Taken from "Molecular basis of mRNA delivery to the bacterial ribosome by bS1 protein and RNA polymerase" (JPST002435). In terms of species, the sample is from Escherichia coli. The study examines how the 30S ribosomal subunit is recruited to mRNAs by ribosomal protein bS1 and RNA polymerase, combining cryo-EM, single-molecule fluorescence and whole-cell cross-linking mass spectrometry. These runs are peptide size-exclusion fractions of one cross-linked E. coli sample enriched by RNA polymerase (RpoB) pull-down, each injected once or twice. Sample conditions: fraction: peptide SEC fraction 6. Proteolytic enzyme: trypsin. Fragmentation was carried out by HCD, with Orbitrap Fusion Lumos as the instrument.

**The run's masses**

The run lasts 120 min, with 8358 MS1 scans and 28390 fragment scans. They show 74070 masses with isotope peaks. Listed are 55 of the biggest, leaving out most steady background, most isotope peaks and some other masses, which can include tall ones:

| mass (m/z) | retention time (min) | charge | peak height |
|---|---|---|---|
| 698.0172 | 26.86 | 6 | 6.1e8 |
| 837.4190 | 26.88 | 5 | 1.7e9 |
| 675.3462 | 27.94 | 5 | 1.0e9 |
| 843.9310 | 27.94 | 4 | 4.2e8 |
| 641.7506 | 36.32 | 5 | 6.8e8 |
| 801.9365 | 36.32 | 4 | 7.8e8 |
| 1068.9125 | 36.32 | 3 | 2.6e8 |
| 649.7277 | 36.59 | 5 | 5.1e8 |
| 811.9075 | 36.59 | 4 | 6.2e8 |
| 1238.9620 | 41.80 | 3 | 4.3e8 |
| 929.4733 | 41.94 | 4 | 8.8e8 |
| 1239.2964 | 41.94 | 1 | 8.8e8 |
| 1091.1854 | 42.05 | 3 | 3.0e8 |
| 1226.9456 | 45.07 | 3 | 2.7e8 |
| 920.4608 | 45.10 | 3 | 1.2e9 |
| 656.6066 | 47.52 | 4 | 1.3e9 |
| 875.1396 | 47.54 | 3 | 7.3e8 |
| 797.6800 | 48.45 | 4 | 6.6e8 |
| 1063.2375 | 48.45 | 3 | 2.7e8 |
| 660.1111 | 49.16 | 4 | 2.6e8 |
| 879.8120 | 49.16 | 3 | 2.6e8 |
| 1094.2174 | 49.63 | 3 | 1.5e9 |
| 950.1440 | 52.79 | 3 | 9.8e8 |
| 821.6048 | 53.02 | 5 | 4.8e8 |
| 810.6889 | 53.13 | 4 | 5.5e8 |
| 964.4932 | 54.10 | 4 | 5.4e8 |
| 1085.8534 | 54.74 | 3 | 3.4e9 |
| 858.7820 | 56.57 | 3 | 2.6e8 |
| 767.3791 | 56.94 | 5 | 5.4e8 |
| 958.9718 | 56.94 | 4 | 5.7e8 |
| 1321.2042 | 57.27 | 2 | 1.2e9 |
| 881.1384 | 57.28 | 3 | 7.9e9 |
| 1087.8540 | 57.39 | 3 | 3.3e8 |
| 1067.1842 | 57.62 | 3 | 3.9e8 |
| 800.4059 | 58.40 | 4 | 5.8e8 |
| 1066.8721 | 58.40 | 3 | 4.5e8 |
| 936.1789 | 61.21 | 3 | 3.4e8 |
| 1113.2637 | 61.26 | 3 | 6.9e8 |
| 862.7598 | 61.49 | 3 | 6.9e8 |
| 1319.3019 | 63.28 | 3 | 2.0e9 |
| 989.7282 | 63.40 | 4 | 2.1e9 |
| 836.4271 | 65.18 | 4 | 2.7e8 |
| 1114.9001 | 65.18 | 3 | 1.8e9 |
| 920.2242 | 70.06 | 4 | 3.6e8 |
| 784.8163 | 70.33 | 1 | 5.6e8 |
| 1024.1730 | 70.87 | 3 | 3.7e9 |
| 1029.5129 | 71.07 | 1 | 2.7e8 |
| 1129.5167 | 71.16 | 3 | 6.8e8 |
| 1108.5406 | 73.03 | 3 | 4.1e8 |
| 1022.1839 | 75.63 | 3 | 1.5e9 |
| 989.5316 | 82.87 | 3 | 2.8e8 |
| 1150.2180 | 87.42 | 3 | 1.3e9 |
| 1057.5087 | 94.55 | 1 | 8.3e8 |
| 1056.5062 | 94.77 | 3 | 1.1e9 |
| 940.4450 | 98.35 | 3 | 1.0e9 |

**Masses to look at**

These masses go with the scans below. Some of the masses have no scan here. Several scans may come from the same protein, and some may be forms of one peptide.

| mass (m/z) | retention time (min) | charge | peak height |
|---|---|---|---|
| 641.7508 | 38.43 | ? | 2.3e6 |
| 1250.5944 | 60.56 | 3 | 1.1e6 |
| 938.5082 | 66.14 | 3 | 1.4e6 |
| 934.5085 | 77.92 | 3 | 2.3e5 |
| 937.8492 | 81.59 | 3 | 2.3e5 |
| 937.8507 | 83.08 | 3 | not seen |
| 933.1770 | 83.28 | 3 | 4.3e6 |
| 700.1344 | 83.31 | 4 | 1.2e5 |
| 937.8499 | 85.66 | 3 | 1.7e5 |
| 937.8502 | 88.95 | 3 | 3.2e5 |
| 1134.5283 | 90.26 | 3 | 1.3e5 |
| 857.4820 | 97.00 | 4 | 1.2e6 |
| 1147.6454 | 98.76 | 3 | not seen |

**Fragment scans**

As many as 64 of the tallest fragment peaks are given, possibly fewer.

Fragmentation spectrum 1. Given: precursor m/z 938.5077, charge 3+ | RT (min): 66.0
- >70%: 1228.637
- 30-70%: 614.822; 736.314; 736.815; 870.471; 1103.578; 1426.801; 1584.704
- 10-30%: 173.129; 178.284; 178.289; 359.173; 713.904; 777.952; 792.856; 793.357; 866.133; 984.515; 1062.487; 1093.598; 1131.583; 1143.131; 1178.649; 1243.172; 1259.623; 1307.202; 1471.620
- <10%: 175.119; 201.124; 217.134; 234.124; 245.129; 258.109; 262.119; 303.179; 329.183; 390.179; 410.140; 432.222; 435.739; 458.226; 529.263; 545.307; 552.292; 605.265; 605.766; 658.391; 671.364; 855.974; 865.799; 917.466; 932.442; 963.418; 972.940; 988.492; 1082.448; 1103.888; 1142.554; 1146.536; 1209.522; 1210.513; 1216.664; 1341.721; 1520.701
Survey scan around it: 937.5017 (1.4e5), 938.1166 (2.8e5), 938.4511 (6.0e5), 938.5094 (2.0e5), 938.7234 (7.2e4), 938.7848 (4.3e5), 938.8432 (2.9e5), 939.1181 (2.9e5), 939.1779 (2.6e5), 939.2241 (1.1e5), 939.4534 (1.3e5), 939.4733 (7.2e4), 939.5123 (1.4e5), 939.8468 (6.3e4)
Putative peptide: SLQEAVM[Oxidation]EEIIKPILPAEWLTSATK
Estimated confidence: fairly high
Lower-ranked matches: none close
Source protein: S-adenosylmethionine synthase (metK, P0A819)
Explained peaks: 173.13 (a2+), 201.12 (b2+), 329.18 (b3+), 458.23 (b4+), 529.26 (b5+), 552.29 (y10++), 713.90 (y13++), 777.95 (y14++), 855.97 (b15++), 1093.60 (y19++), 1103.58 (y10+), 1143.13 (y20++), 1146.54 (b10+), 1178.65 (y21++), 1216.66 (y11+), 1243.17 (y22++), 1259.62 (b11+), 1307.20 (y23++), 1426.80 (y13+)
Further peaks fit a co-eluting peptide: NFQFASHM[Oxidation]VMFDLPFNPDLLEQR (3+), giving 175.12 (y1+), 262.12 (b2+), 303.18 (y2+), 390.18 (b3+), 432.22 (y3+), 545.31 (y4+), 658.39 (y5+), 870.47 (y7+), 984.52 (y8+), 1131.58 (y9+), 1209.52 (b10+), 1228.64 (y10+), 1341.72 (y11+), 1471.62 (b12+), 1584.70 (b13+)

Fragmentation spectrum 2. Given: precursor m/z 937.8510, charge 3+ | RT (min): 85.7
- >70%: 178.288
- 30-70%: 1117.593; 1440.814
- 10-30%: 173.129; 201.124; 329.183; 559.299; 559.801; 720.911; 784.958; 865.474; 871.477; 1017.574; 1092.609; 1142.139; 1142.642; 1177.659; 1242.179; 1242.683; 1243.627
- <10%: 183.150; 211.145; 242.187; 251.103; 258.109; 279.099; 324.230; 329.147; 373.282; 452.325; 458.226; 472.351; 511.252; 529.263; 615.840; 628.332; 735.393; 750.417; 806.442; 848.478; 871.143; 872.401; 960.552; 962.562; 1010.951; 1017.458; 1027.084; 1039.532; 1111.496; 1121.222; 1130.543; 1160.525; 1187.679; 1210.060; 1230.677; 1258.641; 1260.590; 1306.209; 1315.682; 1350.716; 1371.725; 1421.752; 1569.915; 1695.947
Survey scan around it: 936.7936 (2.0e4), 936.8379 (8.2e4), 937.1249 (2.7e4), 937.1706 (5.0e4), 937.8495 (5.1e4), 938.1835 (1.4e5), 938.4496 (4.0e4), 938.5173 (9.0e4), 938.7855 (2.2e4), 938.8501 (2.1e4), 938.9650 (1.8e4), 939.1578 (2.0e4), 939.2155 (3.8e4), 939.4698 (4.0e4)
Compared with scan 1, this peptide measures about 1.97 Da lighter. Recurring here: that scan's b2+, b3+, b4+ and b5+. Moved by the same mass, divided by the ion's charge: that scan's y19++ to 1092.61, y20++ to 1142.14, y21++ to 1177.66, y22++ to 1242.18, y23++ to 1306.21.
Putative peptide: SLQEAVMEEIIKPILPAE[Methyl]WLTSATK
Estimated confidence: fairly high
Lower-ranked matches: none close
Source protein: S-adenosylmethionine synthase (metK, P0A819)
Explained peaks: 173.13 (a2+), 183.15 (int. PI-CO), 201.12 (b2+), 211.15 (int. PI), 242.19 (int. IK), 258.11 (int. QE), 324.23 (int. PIL), 329.15 (int. QEA), 329.18 (b3+), 452.33 (int. IIKP), 458.23 (b4+), 511.25 (b5-H2O+), 529.26 (b5+), 559.30 (y10++), 559.80 (y10++ 13C), 615.84 (y11++), 628.33 (b6+), 720.91 (y13++), 784.96 (y14++), 806.44 (y7+), 871.14 (y23+++), 871.48 (y23+++ 13C), 962.56 (y17++), 1017.46 (b9+), 1027.08 (y18++), 1092.61 (y19++), 1117.59 (y10+), 1130.54 (b10+), 1142.14 (y20++), 1142.64 (y20++ 13C), 1177.66 (y21++), 1230.68 (y11+), 1242.18 (y22++), 1242.68 (y22++ 13C), 1243.63 (b11+), 1306.21 (y23++), 1371.73 (b12+), 1440.81 (y13+)

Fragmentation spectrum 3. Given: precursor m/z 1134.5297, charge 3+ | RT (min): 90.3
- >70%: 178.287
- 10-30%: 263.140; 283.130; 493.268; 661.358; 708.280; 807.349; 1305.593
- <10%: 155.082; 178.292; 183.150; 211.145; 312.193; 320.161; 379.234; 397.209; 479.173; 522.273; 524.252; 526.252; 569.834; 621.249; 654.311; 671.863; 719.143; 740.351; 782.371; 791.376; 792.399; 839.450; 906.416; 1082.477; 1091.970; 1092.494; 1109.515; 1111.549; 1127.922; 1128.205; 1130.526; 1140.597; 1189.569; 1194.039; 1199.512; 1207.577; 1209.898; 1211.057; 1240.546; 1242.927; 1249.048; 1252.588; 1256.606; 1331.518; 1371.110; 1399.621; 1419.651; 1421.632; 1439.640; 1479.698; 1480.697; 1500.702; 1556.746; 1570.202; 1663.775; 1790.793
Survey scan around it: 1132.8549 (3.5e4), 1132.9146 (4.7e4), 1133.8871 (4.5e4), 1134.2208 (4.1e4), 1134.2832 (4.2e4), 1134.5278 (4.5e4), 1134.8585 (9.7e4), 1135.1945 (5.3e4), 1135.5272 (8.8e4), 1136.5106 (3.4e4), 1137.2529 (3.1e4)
Putative peptide: ADPLEQGAGDQGLM[Oxidation]FGYATNETDVLMPAPITY
Estimated confidence: fairly high
Lower-ranked matches: none close
Source protein: S-adenosylmethionine synthase (metK, P0A819)
Explained peaks: 283.13 (y2+), 312.19 (int. PIT), 379.23 (int. PAPI), 397.21 (b4+), 493.27 (y4+), 526.25 (b5+), 654.31 (b6+), 661.36 (y6+), 782.37 (b8+), 792.40 (y7+), 1082.48 (b11+), 1252.59 (b13+), 1399.62 (b14+)

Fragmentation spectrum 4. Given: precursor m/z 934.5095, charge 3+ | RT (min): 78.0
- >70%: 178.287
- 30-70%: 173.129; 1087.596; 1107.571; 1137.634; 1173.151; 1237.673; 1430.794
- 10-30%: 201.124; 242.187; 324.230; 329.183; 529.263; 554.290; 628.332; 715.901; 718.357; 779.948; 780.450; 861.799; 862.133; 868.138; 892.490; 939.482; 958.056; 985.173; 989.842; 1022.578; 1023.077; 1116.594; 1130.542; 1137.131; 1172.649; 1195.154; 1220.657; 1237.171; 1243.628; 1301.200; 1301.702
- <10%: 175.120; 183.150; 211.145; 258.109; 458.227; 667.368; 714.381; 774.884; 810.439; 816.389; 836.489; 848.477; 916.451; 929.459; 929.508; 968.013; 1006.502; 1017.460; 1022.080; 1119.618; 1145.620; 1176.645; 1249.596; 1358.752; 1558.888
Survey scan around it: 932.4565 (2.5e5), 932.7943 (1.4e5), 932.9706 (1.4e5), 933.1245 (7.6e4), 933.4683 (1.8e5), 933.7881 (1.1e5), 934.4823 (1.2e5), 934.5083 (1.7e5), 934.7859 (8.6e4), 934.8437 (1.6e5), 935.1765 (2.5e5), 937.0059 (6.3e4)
Compared with scan 2, this peptide measures about 10.02 Da lighter. Recurring here: scan 2's b2+, b3+, b4+, b5+, b6+, b9+, b10+ and b11+. Shifted by that mass, divided by the ion's charge: scan 2's y10+ to 1107.57, y10++ to 554.29, y11+ to 1220.66, y13+ to 1430.79, y13++ to 715.90.
Putative peptide: SLQEAVMEEIIKPILPAEW[Trp->Kynurenin]LTSATK
Estimated confidence: medium
Lower-ranked matches: none close
Source protein: S-adenosylmethionine synthase (metK, P0A819), if the peptide is right
Explained peaks: 173.13 (a2+), 183.15 (int. PI-CO), 201.12 (b2+), 211.15 (int. PI), 242.19 (int. IK), 258.11 (int. QE), 324.23 (int. PIL), 329.18 (b3+), 458.23 (b4+), 529.26 (b5+), 554.29 (y10++), 628.33 (b6+), 667.37 (y12++), 715.90 (y13++), 779.95 (y14++), 780.45 (y14++ 13C), 810.44 (y7+), 836.49 (y15++), 939.48 (y8+), 1017.46 (b9+), 1022.08 (y18++), 1022.58 (y18++ 13C), 1023.08 (y18++ 13C2), 1087.60 (y19++), 1107.57 (y10+), 1130.54 (b10+), 1137.13 (y20++), 1137.63 (y20++ 13C), 1172.65 (y21++), 1173.15 (y21++ 13C), 1220.66 (y11+), 1237.17 (y22++), 1237.67 (y22++ 13C), 1243.63 (b11+), 1301.20 (y23++), 1301.70 (y23++ 13C), 1430.79 (y13+), 1558.89 (y14+)

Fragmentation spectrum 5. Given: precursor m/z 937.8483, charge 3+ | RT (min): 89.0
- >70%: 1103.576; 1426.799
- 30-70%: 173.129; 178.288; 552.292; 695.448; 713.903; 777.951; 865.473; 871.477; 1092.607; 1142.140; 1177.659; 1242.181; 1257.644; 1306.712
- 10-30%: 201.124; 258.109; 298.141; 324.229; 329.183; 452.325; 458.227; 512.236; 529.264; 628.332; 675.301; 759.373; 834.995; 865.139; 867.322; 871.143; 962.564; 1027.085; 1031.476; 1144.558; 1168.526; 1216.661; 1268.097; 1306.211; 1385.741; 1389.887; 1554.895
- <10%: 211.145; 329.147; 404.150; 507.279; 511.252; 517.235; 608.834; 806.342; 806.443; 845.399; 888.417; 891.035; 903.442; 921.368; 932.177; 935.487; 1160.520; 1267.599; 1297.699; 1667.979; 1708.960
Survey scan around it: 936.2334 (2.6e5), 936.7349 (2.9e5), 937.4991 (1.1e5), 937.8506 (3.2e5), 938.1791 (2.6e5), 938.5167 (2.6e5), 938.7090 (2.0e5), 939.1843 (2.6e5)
The same precursor as scan 2, but 3 min later. A modification may sit on another residue here, which would move the fragments between the two sites. Recurring here: scan 2's y17++, y18++, y19++, y20++, y21++, y22++, y23++ and y23+++.
Putative peptide: SLQEAVMEE[Methyl]IIKPILPAEWLTSATK
Estimated confidence: fairly high
Lower-ranked matches: none close
Source protein: S-adenosylmethionine synthase (metK, P0A819)
Explained peaks: 173.13 (a2+), 201.12 (b2+), 211.15 (int. PI), 258.11 (int. QE), 298.14 (int. PAE), 324.23 (int. PIL), 329.15 (int. QEA), 329.18 (b3+), 404.15 (int. MEE[Methyl]), 452.33 (int. IIKP), 458.23 (b4+), 507.28 (y5+), 511.25 (b5-H2O+), 512.24 (b5-NH3+), 517.24 (int. MEE[Methyl]I), 529.26 (b5+), 552.29 (y10++), 608.83 (y11++), 628.33 (b6+), 713.90 (y13++), 759.37 (b7+), 777.95 (y14++), 806.44 (y7+), 871.14 (y23+++), 871.48 (y23+++ 13C), 888.42 (b8+), 891.04 (y16++), 932.18 (prec-NH3+++), 935.49 (y8+), 962.56 (y17++), 1027.09 (y18++), 1031.48 (b9+), 1092.61 (y19++), 1103.58 (y10+), 1142.14 (y20++), 1144.56 (b10+), 1177.66 (y21++), 1216.66 (y11+), 1242.18 (y22++), 1257.64 (b11+), 1297.70 (y23-NH3++), 1306.21 (y23++), 1306.71 (y23++ 13C), 1385.74 (b12+), 1426.80 (y13+), 1554.90 (y14+), 1667.98 (y15+), 1708.96 (b15+)

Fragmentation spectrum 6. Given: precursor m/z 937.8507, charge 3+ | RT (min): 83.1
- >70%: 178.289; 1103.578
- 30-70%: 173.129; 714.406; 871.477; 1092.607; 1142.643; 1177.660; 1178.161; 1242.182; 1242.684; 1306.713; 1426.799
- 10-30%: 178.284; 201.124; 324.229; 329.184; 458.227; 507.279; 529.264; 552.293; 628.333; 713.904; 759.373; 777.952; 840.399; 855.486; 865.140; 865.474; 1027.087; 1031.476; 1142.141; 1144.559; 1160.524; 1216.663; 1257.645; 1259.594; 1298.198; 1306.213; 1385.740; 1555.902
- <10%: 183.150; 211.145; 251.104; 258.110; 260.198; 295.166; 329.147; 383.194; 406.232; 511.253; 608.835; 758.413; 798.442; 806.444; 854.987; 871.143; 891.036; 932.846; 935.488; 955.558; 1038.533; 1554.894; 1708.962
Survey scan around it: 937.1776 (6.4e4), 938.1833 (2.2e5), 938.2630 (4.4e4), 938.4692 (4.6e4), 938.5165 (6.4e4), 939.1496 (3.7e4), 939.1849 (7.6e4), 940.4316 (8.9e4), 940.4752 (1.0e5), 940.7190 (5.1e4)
The same precursor as scan 2, but 3 min earlier. A modification may sit on another residue here, which would move the fragments between the two sites. Shared peaks include that scan's y7+, y18++, y19++, y20++, y21++, y22++, y23++ and y23+++.
Putative peptide: SLQEAVME[Methyl]EIIKPILPAEWLTSATK
Estimated confidence: medium
Lower-ranked matches: SLQEAVMEE[Methyl]IIKPILPAEWLTSATK - very low
Too few site-determining ions to place the modification firmly.
Source protein: S-adenosylmethionine synthase (metK, P0A819)
Explained peaks under the best match: 173.13 (a2+), 183.15 (int. PI-CO), 201.12 (b2+), 211.15 (int. PI), 258.11 (int. QE), 324.23 (int. PIL), 329.15 (int. QEA), 329.18 (b3+), 406.23 (y4+), 458.23 (b4+), 507.28 (y5+), 511.25 (b5-H2O+), 529.26 (b5+), 552.29 (y10++), 608.84 (y11++), 628.33 (b6+), 713.90 (y13++), 714.41 (y13++ 13C), 759.37 (b7+), 777.95 (y14++), 798.44 (b14++), 806.44 (y7+), 854.99 (b15++), 855.49 (b15++ 13C), 871.14 (y23+++), 891.04 (y16++), 935.49 (y8+), 955.56 (y17++), 1027.09 (y18++), 1031.48 (b9+), 1092.61 (y19++), 1103.58 (y10+), 1142.14 (y20++), 1142.64 (y20++ 13C), 1144.56 (b10+), 1177.66 (y21++), 1178.16 (y21++ 13C), 1216.66 (y11+), 1242.18 (y22++), 1242.68 (y22++ 13C), 1257.65 (b11+), 1306.21 (y23++), 1306.71 (y23++ 13C), 1385.74 (b12+), 1426.80 (y13+), 1554.89 (y14+), 1555.90 (y14+ 13C), 1708.96 (b15+)

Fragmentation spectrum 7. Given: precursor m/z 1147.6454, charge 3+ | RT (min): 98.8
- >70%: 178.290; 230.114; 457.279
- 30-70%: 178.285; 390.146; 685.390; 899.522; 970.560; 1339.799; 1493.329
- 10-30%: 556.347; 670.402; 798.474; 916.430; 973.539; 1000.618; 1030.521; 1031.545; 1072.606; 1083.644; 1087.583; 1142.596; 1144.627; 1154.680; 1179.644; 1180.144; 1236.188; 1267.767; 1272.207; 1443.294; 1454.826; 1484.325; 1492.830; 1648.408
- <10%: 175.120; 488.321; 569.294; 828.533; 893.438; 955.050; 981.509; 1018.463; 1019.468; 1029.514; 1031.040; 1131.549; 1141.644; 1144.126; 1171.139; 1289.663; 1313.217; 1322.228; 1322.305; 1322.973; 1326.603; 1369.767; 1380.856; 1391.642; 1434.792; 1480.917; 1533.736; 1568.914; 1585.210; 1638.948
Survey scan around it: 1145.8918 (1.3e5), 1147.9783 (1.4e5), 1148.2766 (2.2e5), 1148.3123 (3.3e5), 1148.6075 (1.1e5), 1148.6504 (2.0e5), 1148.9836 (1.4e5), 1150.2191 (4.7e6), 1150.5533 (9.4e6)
Putative peptide: unknown

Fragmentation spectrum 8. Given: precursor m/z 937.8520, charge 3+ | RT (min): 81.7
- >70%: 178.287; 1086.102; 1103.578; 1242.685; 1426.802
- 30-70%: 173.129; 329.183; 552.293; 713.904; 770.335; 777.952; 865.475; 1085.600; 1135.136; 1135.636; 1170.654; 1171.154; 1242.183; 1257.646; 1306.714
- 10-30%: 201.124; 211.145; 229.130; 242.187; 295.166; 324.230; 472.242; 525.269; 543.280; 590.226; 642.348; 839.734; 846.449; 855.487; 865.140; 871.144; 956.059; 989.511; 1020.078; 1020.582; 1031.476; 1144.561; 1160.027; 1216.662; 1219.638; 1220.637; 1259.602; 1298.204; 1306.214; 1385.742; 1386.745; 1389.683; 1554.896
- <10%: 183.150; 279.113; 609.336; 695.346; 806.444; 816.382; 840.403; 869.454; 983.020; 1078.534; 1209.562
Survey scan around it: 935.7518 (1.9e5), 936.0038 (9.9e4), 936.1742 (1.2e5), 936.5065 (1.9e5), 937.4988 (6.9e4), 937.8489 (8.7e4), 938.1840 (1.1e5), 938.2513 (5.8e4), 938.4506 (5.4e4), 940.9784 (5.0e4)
The same precursor as scan 2, but 4 min earlier. A modification may sit on another residue here, which would move the fragments between the two sites. Shared peaks include scan 2's b2+, b3+, y7+, y22++, y23++ and y23+++.
Putative peptide: SLQE[Methyl]AVMEEIIKPILPAEWLTSATK
Estimated confidence: fairly high
Lower-ranked matches: none close
Source protein: S-adenosylmethionine synthase (metK, P0A819)
Explained peaks: 173.13 (a2+), 183.15 (int. PI-CO), 201.12 (b2+), 211.15 (int. PI), 242.19 (int. IK), 324.23 (int. PIL), 329.18 (b3+), 472.24 (b4+), 525.27 (b5-H2O+), 543.28 (b5+), 552.29 (y10++), 642.35 (b6+), 713.90 (y13++), 777.95 (y14++), 806.44 (y7+), 871.14 (y23+++), 1020.08 (y18++), 1020.58 (y18++ 13C), 1031.48 (b9+), 1085.60 (y19++), 1086.10 (y19++ 13C), 1103.58 (y10+), 1135.14 (y20++), 1135.64 (y20++ 13C), 1144.56 (b10+), 1170.65 (y21++), 1171.15 (y21++ 13C), 1216.66 (y11+), 1242.18 (y22++), 1242.69 (y22++ 13C), 1257.65 (b11+), 1306.21 (y23++), 1306.71 (y23++ 13C), 1385.74 (b12+), 1386.75 (b12+ 13C), 1426.80 (y13+), 1554.90 (y14+)

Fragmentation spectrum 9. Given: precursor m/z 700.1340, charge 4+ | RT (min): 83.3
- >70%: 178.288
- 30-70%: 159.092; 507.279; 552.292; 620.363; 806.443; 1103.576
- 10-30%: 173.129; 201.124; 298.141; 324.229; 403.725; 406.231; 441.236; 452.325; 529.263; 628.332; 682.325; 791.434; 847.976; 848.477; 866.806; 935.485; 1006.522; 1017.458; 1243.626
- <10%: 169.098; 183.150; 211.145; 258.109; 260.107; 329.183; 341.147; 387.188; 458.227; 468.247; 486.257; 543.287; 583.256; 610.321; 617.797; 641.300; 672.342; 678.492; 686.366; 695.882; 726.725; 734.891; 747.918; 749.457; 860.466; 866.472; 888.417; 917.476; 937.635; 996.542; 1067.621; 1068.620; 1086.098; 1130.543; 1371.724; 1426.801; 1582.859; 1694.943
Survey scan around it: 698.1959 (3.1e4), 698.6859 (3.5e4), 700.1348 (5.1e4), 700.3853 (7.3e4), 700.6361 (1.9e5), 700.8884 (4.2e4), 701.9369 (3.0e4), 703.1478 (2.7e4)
Relative to scan 5, this peptide measures about 14.02 Da lighter. The peaks in common include that scan's b6+, b8+, y5+, y7+, y8+, y10+, y10++ and y13+. Moved by the same mass: that scan's b9+ to 1017.46, b10+ to 1130.54, b11+ to 1243.63, b12+ to 1371.72, b15+ to 1694.94.
Putative peptide: SLQEAVMEEIIKPILPAEWLTSATK
Estimated confidence: high
Lower-ranked matches: none close
Source protein: S-adenosylmethionine synthase (metK, P0A819)
Explained peaks: 159.09 (immonium W), 169.10 (int. PA), 173.13 (a2+), 183.15 (int. PI-CO), 201.12 (b2+), 211.15 (int. PI), 258.11 (int. QE), 298.14 (int. PAE), 324.23 (int. PIL), 329.18 (b3+), 403.73 (y7++), 406.23 (y4+), 452.33 (int. IIKP), 458.23 (b4+), 468.25 (y8++), 507.28 (y5+), 529.26 (b5+), 543.29 (y10-H2O++), 552.29 (y10++), 610.32 (b6-H2O+), 620.36 (y6+), 628.33 (b6+), 686.37 (b12++), 695.88 (prec-NH3++++), 734.89 (b13++), 791.43 (b14++), 806.44 (y7+), 847.98 (b15++), 848.48 (b15++ 13C), 866.47 (y23+++), 888.42 (b8+), 917.48 (y8-H2O+), 935.49 (y8+), 996.54 (b18++), 1006.52 (y9+), 1017.46 (b9+), 1103.58 (y10+), 1130.54 (b10+), 1243.63 (b11+), 1371.72 (b12+), 1426.80 (y13+), 1694.94 (b15+)

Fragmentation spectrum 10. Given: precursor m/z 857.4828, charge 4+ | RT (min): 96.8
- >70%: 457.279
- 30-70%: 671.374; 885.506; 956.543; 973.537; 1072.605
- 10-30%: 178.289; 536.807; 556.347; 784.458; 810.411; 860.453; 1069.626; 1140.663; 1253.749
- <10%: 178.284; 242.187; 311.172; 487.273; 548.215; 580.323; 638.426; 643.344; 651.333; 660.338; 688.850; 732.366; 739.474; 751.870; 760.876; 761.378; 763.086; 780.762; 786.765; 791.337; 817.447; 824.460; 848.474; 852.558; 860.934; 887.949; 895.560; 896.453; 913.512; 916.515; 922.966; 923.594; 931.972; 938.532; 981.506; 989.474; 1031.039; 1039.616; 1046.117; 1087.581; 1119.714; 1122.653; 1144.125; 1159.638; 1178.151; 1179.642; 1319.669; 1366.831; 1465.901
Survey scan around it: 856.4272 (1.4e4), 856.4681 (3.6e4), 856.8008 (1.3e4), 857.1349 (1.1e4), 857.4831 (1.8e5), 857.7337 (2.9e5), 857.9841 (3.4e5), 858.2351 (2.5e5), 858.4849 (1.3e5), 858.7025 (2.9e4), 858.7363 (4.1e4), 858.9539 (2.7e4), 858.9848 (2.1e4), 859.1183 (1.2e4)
Putative peptide: GVSYDKPIIVSC[Carbamidomethyl]GSGVTAAVVLLALATLDVPNVK
Estimated confidence: high
Lower-ranked matches: none close
Source protein: 3-mercaptopyruvate sulfurtransferase (sseA, P58388)
Explained peaks: 311.17 (int. VPN), 457.28 (y4+), 487.27 (b9++), 536.81 (b10++), 556.35 (y5+), 580.32 (b11++), 651.33 (b12-H2O++), 660.34 (b12++), 671.37 (y6+), 688.85 (b13++), 732.37 (b14++), 751.87 (b15-H2O++), 760.88 (b15++), 761.38 (b15++ 13C), 784.46 (y7+), 810.41 (b16++), 860.45 (b8+), 860.93 (b17++), 885.51 (y8+), 896.45 (b18++), 922.97 (b19-H2O++), 931.97 (b19++), 938.53 (y9-H2O+), 956.54 (y9+), 973.54 (b9+), 981.51 (b20++), 1031.04 (b21++), 1046.12 (y22-NH3++), 1069.63 (y10+), 1072.61 (b10+), 1087.58 (b22++), 1122.65 (y11-H2O+), 1140.66 (y11+), 1144.13 (b23++), 1159.64 (b11+), 1178.15 (y24++), 1179.64 (b24++), 1253.75 (y12+), 1319.67 (b12+), 1366.83 (y13+), 1465.90 (y14+)

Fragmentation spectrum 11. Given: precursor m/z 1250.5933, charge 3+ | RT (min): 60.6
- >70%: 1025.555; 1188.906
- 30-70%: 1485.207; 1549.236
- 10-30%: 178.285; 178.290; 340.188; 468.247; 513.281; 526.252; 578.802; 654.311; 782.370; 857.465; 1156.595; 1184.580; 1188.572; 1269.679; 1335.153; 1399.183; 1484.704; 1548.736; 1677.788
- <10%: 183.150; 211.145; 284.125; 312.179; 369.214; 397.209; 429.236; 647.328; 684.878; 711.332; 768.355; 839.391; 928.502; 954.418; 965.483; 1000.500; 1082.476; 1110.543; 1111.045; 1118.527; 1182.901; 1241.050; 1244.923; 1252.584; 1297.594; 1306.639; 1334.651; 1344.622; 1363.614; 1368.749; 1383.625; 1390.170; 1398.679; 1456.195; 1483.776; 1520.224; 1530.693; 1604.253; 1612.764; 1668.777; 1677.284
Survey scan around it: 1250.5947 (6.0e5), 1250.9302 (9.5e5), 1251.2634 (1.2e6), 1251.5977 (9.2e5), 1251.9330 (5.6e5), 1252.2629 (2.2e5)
Against scan 3, this peptide measures about 348.19 Da heavier. The peaks in common include that scan's b4+, b5+, b6+, b8+, b11+ and b13+.
Putative peptide: ADPLEQGAGDQGLMFGYATNETDVLMPAPITYAHR
Estimated confidence: high
Lower-ranked matches: none close
Source protein: S-adenosylmethionine synthase (metK, P0A819)
Explained peaks: 183.15 (int. PL-CO), 211.15 (int. PL), 284.13 (b3+), 312.18 (y2+), 340.19 (int. PLE), 369.21 (a4+), 397.21 (b4+), 429.24 (y7++), 468.25 (int. PLEQ), 513.28 (y9++), 526.25 (b5+), 578.80 (y10++), 647.33 (y5+), 654.31 (b6+), 684.88 (y12++), 711.33 (b7+), 782.37 (b8+), 839.39 (b9+), 857.47 (y7+), 928.50 (y8+), 954.42 (b10+), 1000.50 (y18++), 1025.56 (y9+), 1082.48 (b11+), 1110.54 (y20++), 1111.05 (y20++ 13C), 1156.60 (y10+), 1188.57 (y33+++), 1188.91 (y33+++ 13C), 1244.92 (prec-NH3+++), 1252.58 (b13+), 1269.68 (y11+), 1334.65 (y24++), 1335.15 (y24++ 13C), 1368.75 (y12+), 1383.63 (b14+), 1390.17 (y25-NH3++), 1398.68 (y25++), 1399.18 (y25++ 13C), 1456.20 (y26++), 1483.78 (y13+), 1484.70 (y27++), 1485.21 (y27++ 13C), 1520.22 (y28++), 1530.69 (b15+), 1548.74 (y29++), 1549.24 (y29++ 13C), 1604.25 (y30-NH3++), 1612.76 (y30++), 1668.78 (y31-NH3++), 1677.28 (y31++), 1677.79 (y31++ 13C)

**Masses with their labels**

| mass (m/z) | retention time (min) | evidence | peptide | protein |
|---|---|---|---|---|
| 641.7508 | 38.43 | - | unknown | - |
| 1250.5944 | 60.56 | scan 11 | ADPLEQGAGDQGLMFGYATNETDVLMPAPITYAHR | metK |
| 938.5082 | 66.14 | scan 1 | SLQEAVM[Oxidation]EEIIKPILPAEWLTSATK | metK |
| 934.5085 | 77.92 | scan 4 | SLQEAVMEEIIKPILPAEW[Trp->Kynurenin]LTSATK (uncertain) | metK, if the peptide is right |
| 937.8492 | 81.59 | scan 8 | SLQE[Methyl]AVMEEIIKPILPAEWLTSATK | metK |
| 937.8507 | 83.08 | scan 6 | SLQEAVME[Methyl]EIIKPILPAEWLTSATK (site uncertain) | metK |
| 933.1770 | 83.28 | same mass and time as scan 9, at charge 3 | SLQEAVMEEIIKPILPAEWLTSATK | metK |
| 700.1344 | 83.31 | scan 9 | SLQEAVMEEIIKPILPAEWLTSATK | metK |
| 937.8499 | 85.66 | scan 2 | SLQEAVMEEIIKPILPAE[Methyl]WLTSATK | metK |
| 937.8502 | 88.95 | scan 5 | SLQEAVMEE[Methyl]IIKPILPAEWLTSATK | metK |
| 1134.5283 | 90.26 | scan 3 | ADPLEQGAGDQGLM[Oxidation]FGYATNETDVLMPAPITY | metK |
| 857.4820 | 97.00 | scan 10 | GVSYDKPIIVSC[Carbamidomethyl]GSGVTAAVVLLALATLDVPNVK | sseA |
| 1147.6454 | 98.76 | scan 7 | unknown | - |

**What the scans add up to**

- Scans 1, 2, 3, 5, 6, 8, 9 and 11: 3 peptides of S-adenosylmethionine synthase (metK, P0A819). These scans cover residues 110-144 and 198-222 of its 384 residues. Scan 4 may belong here too.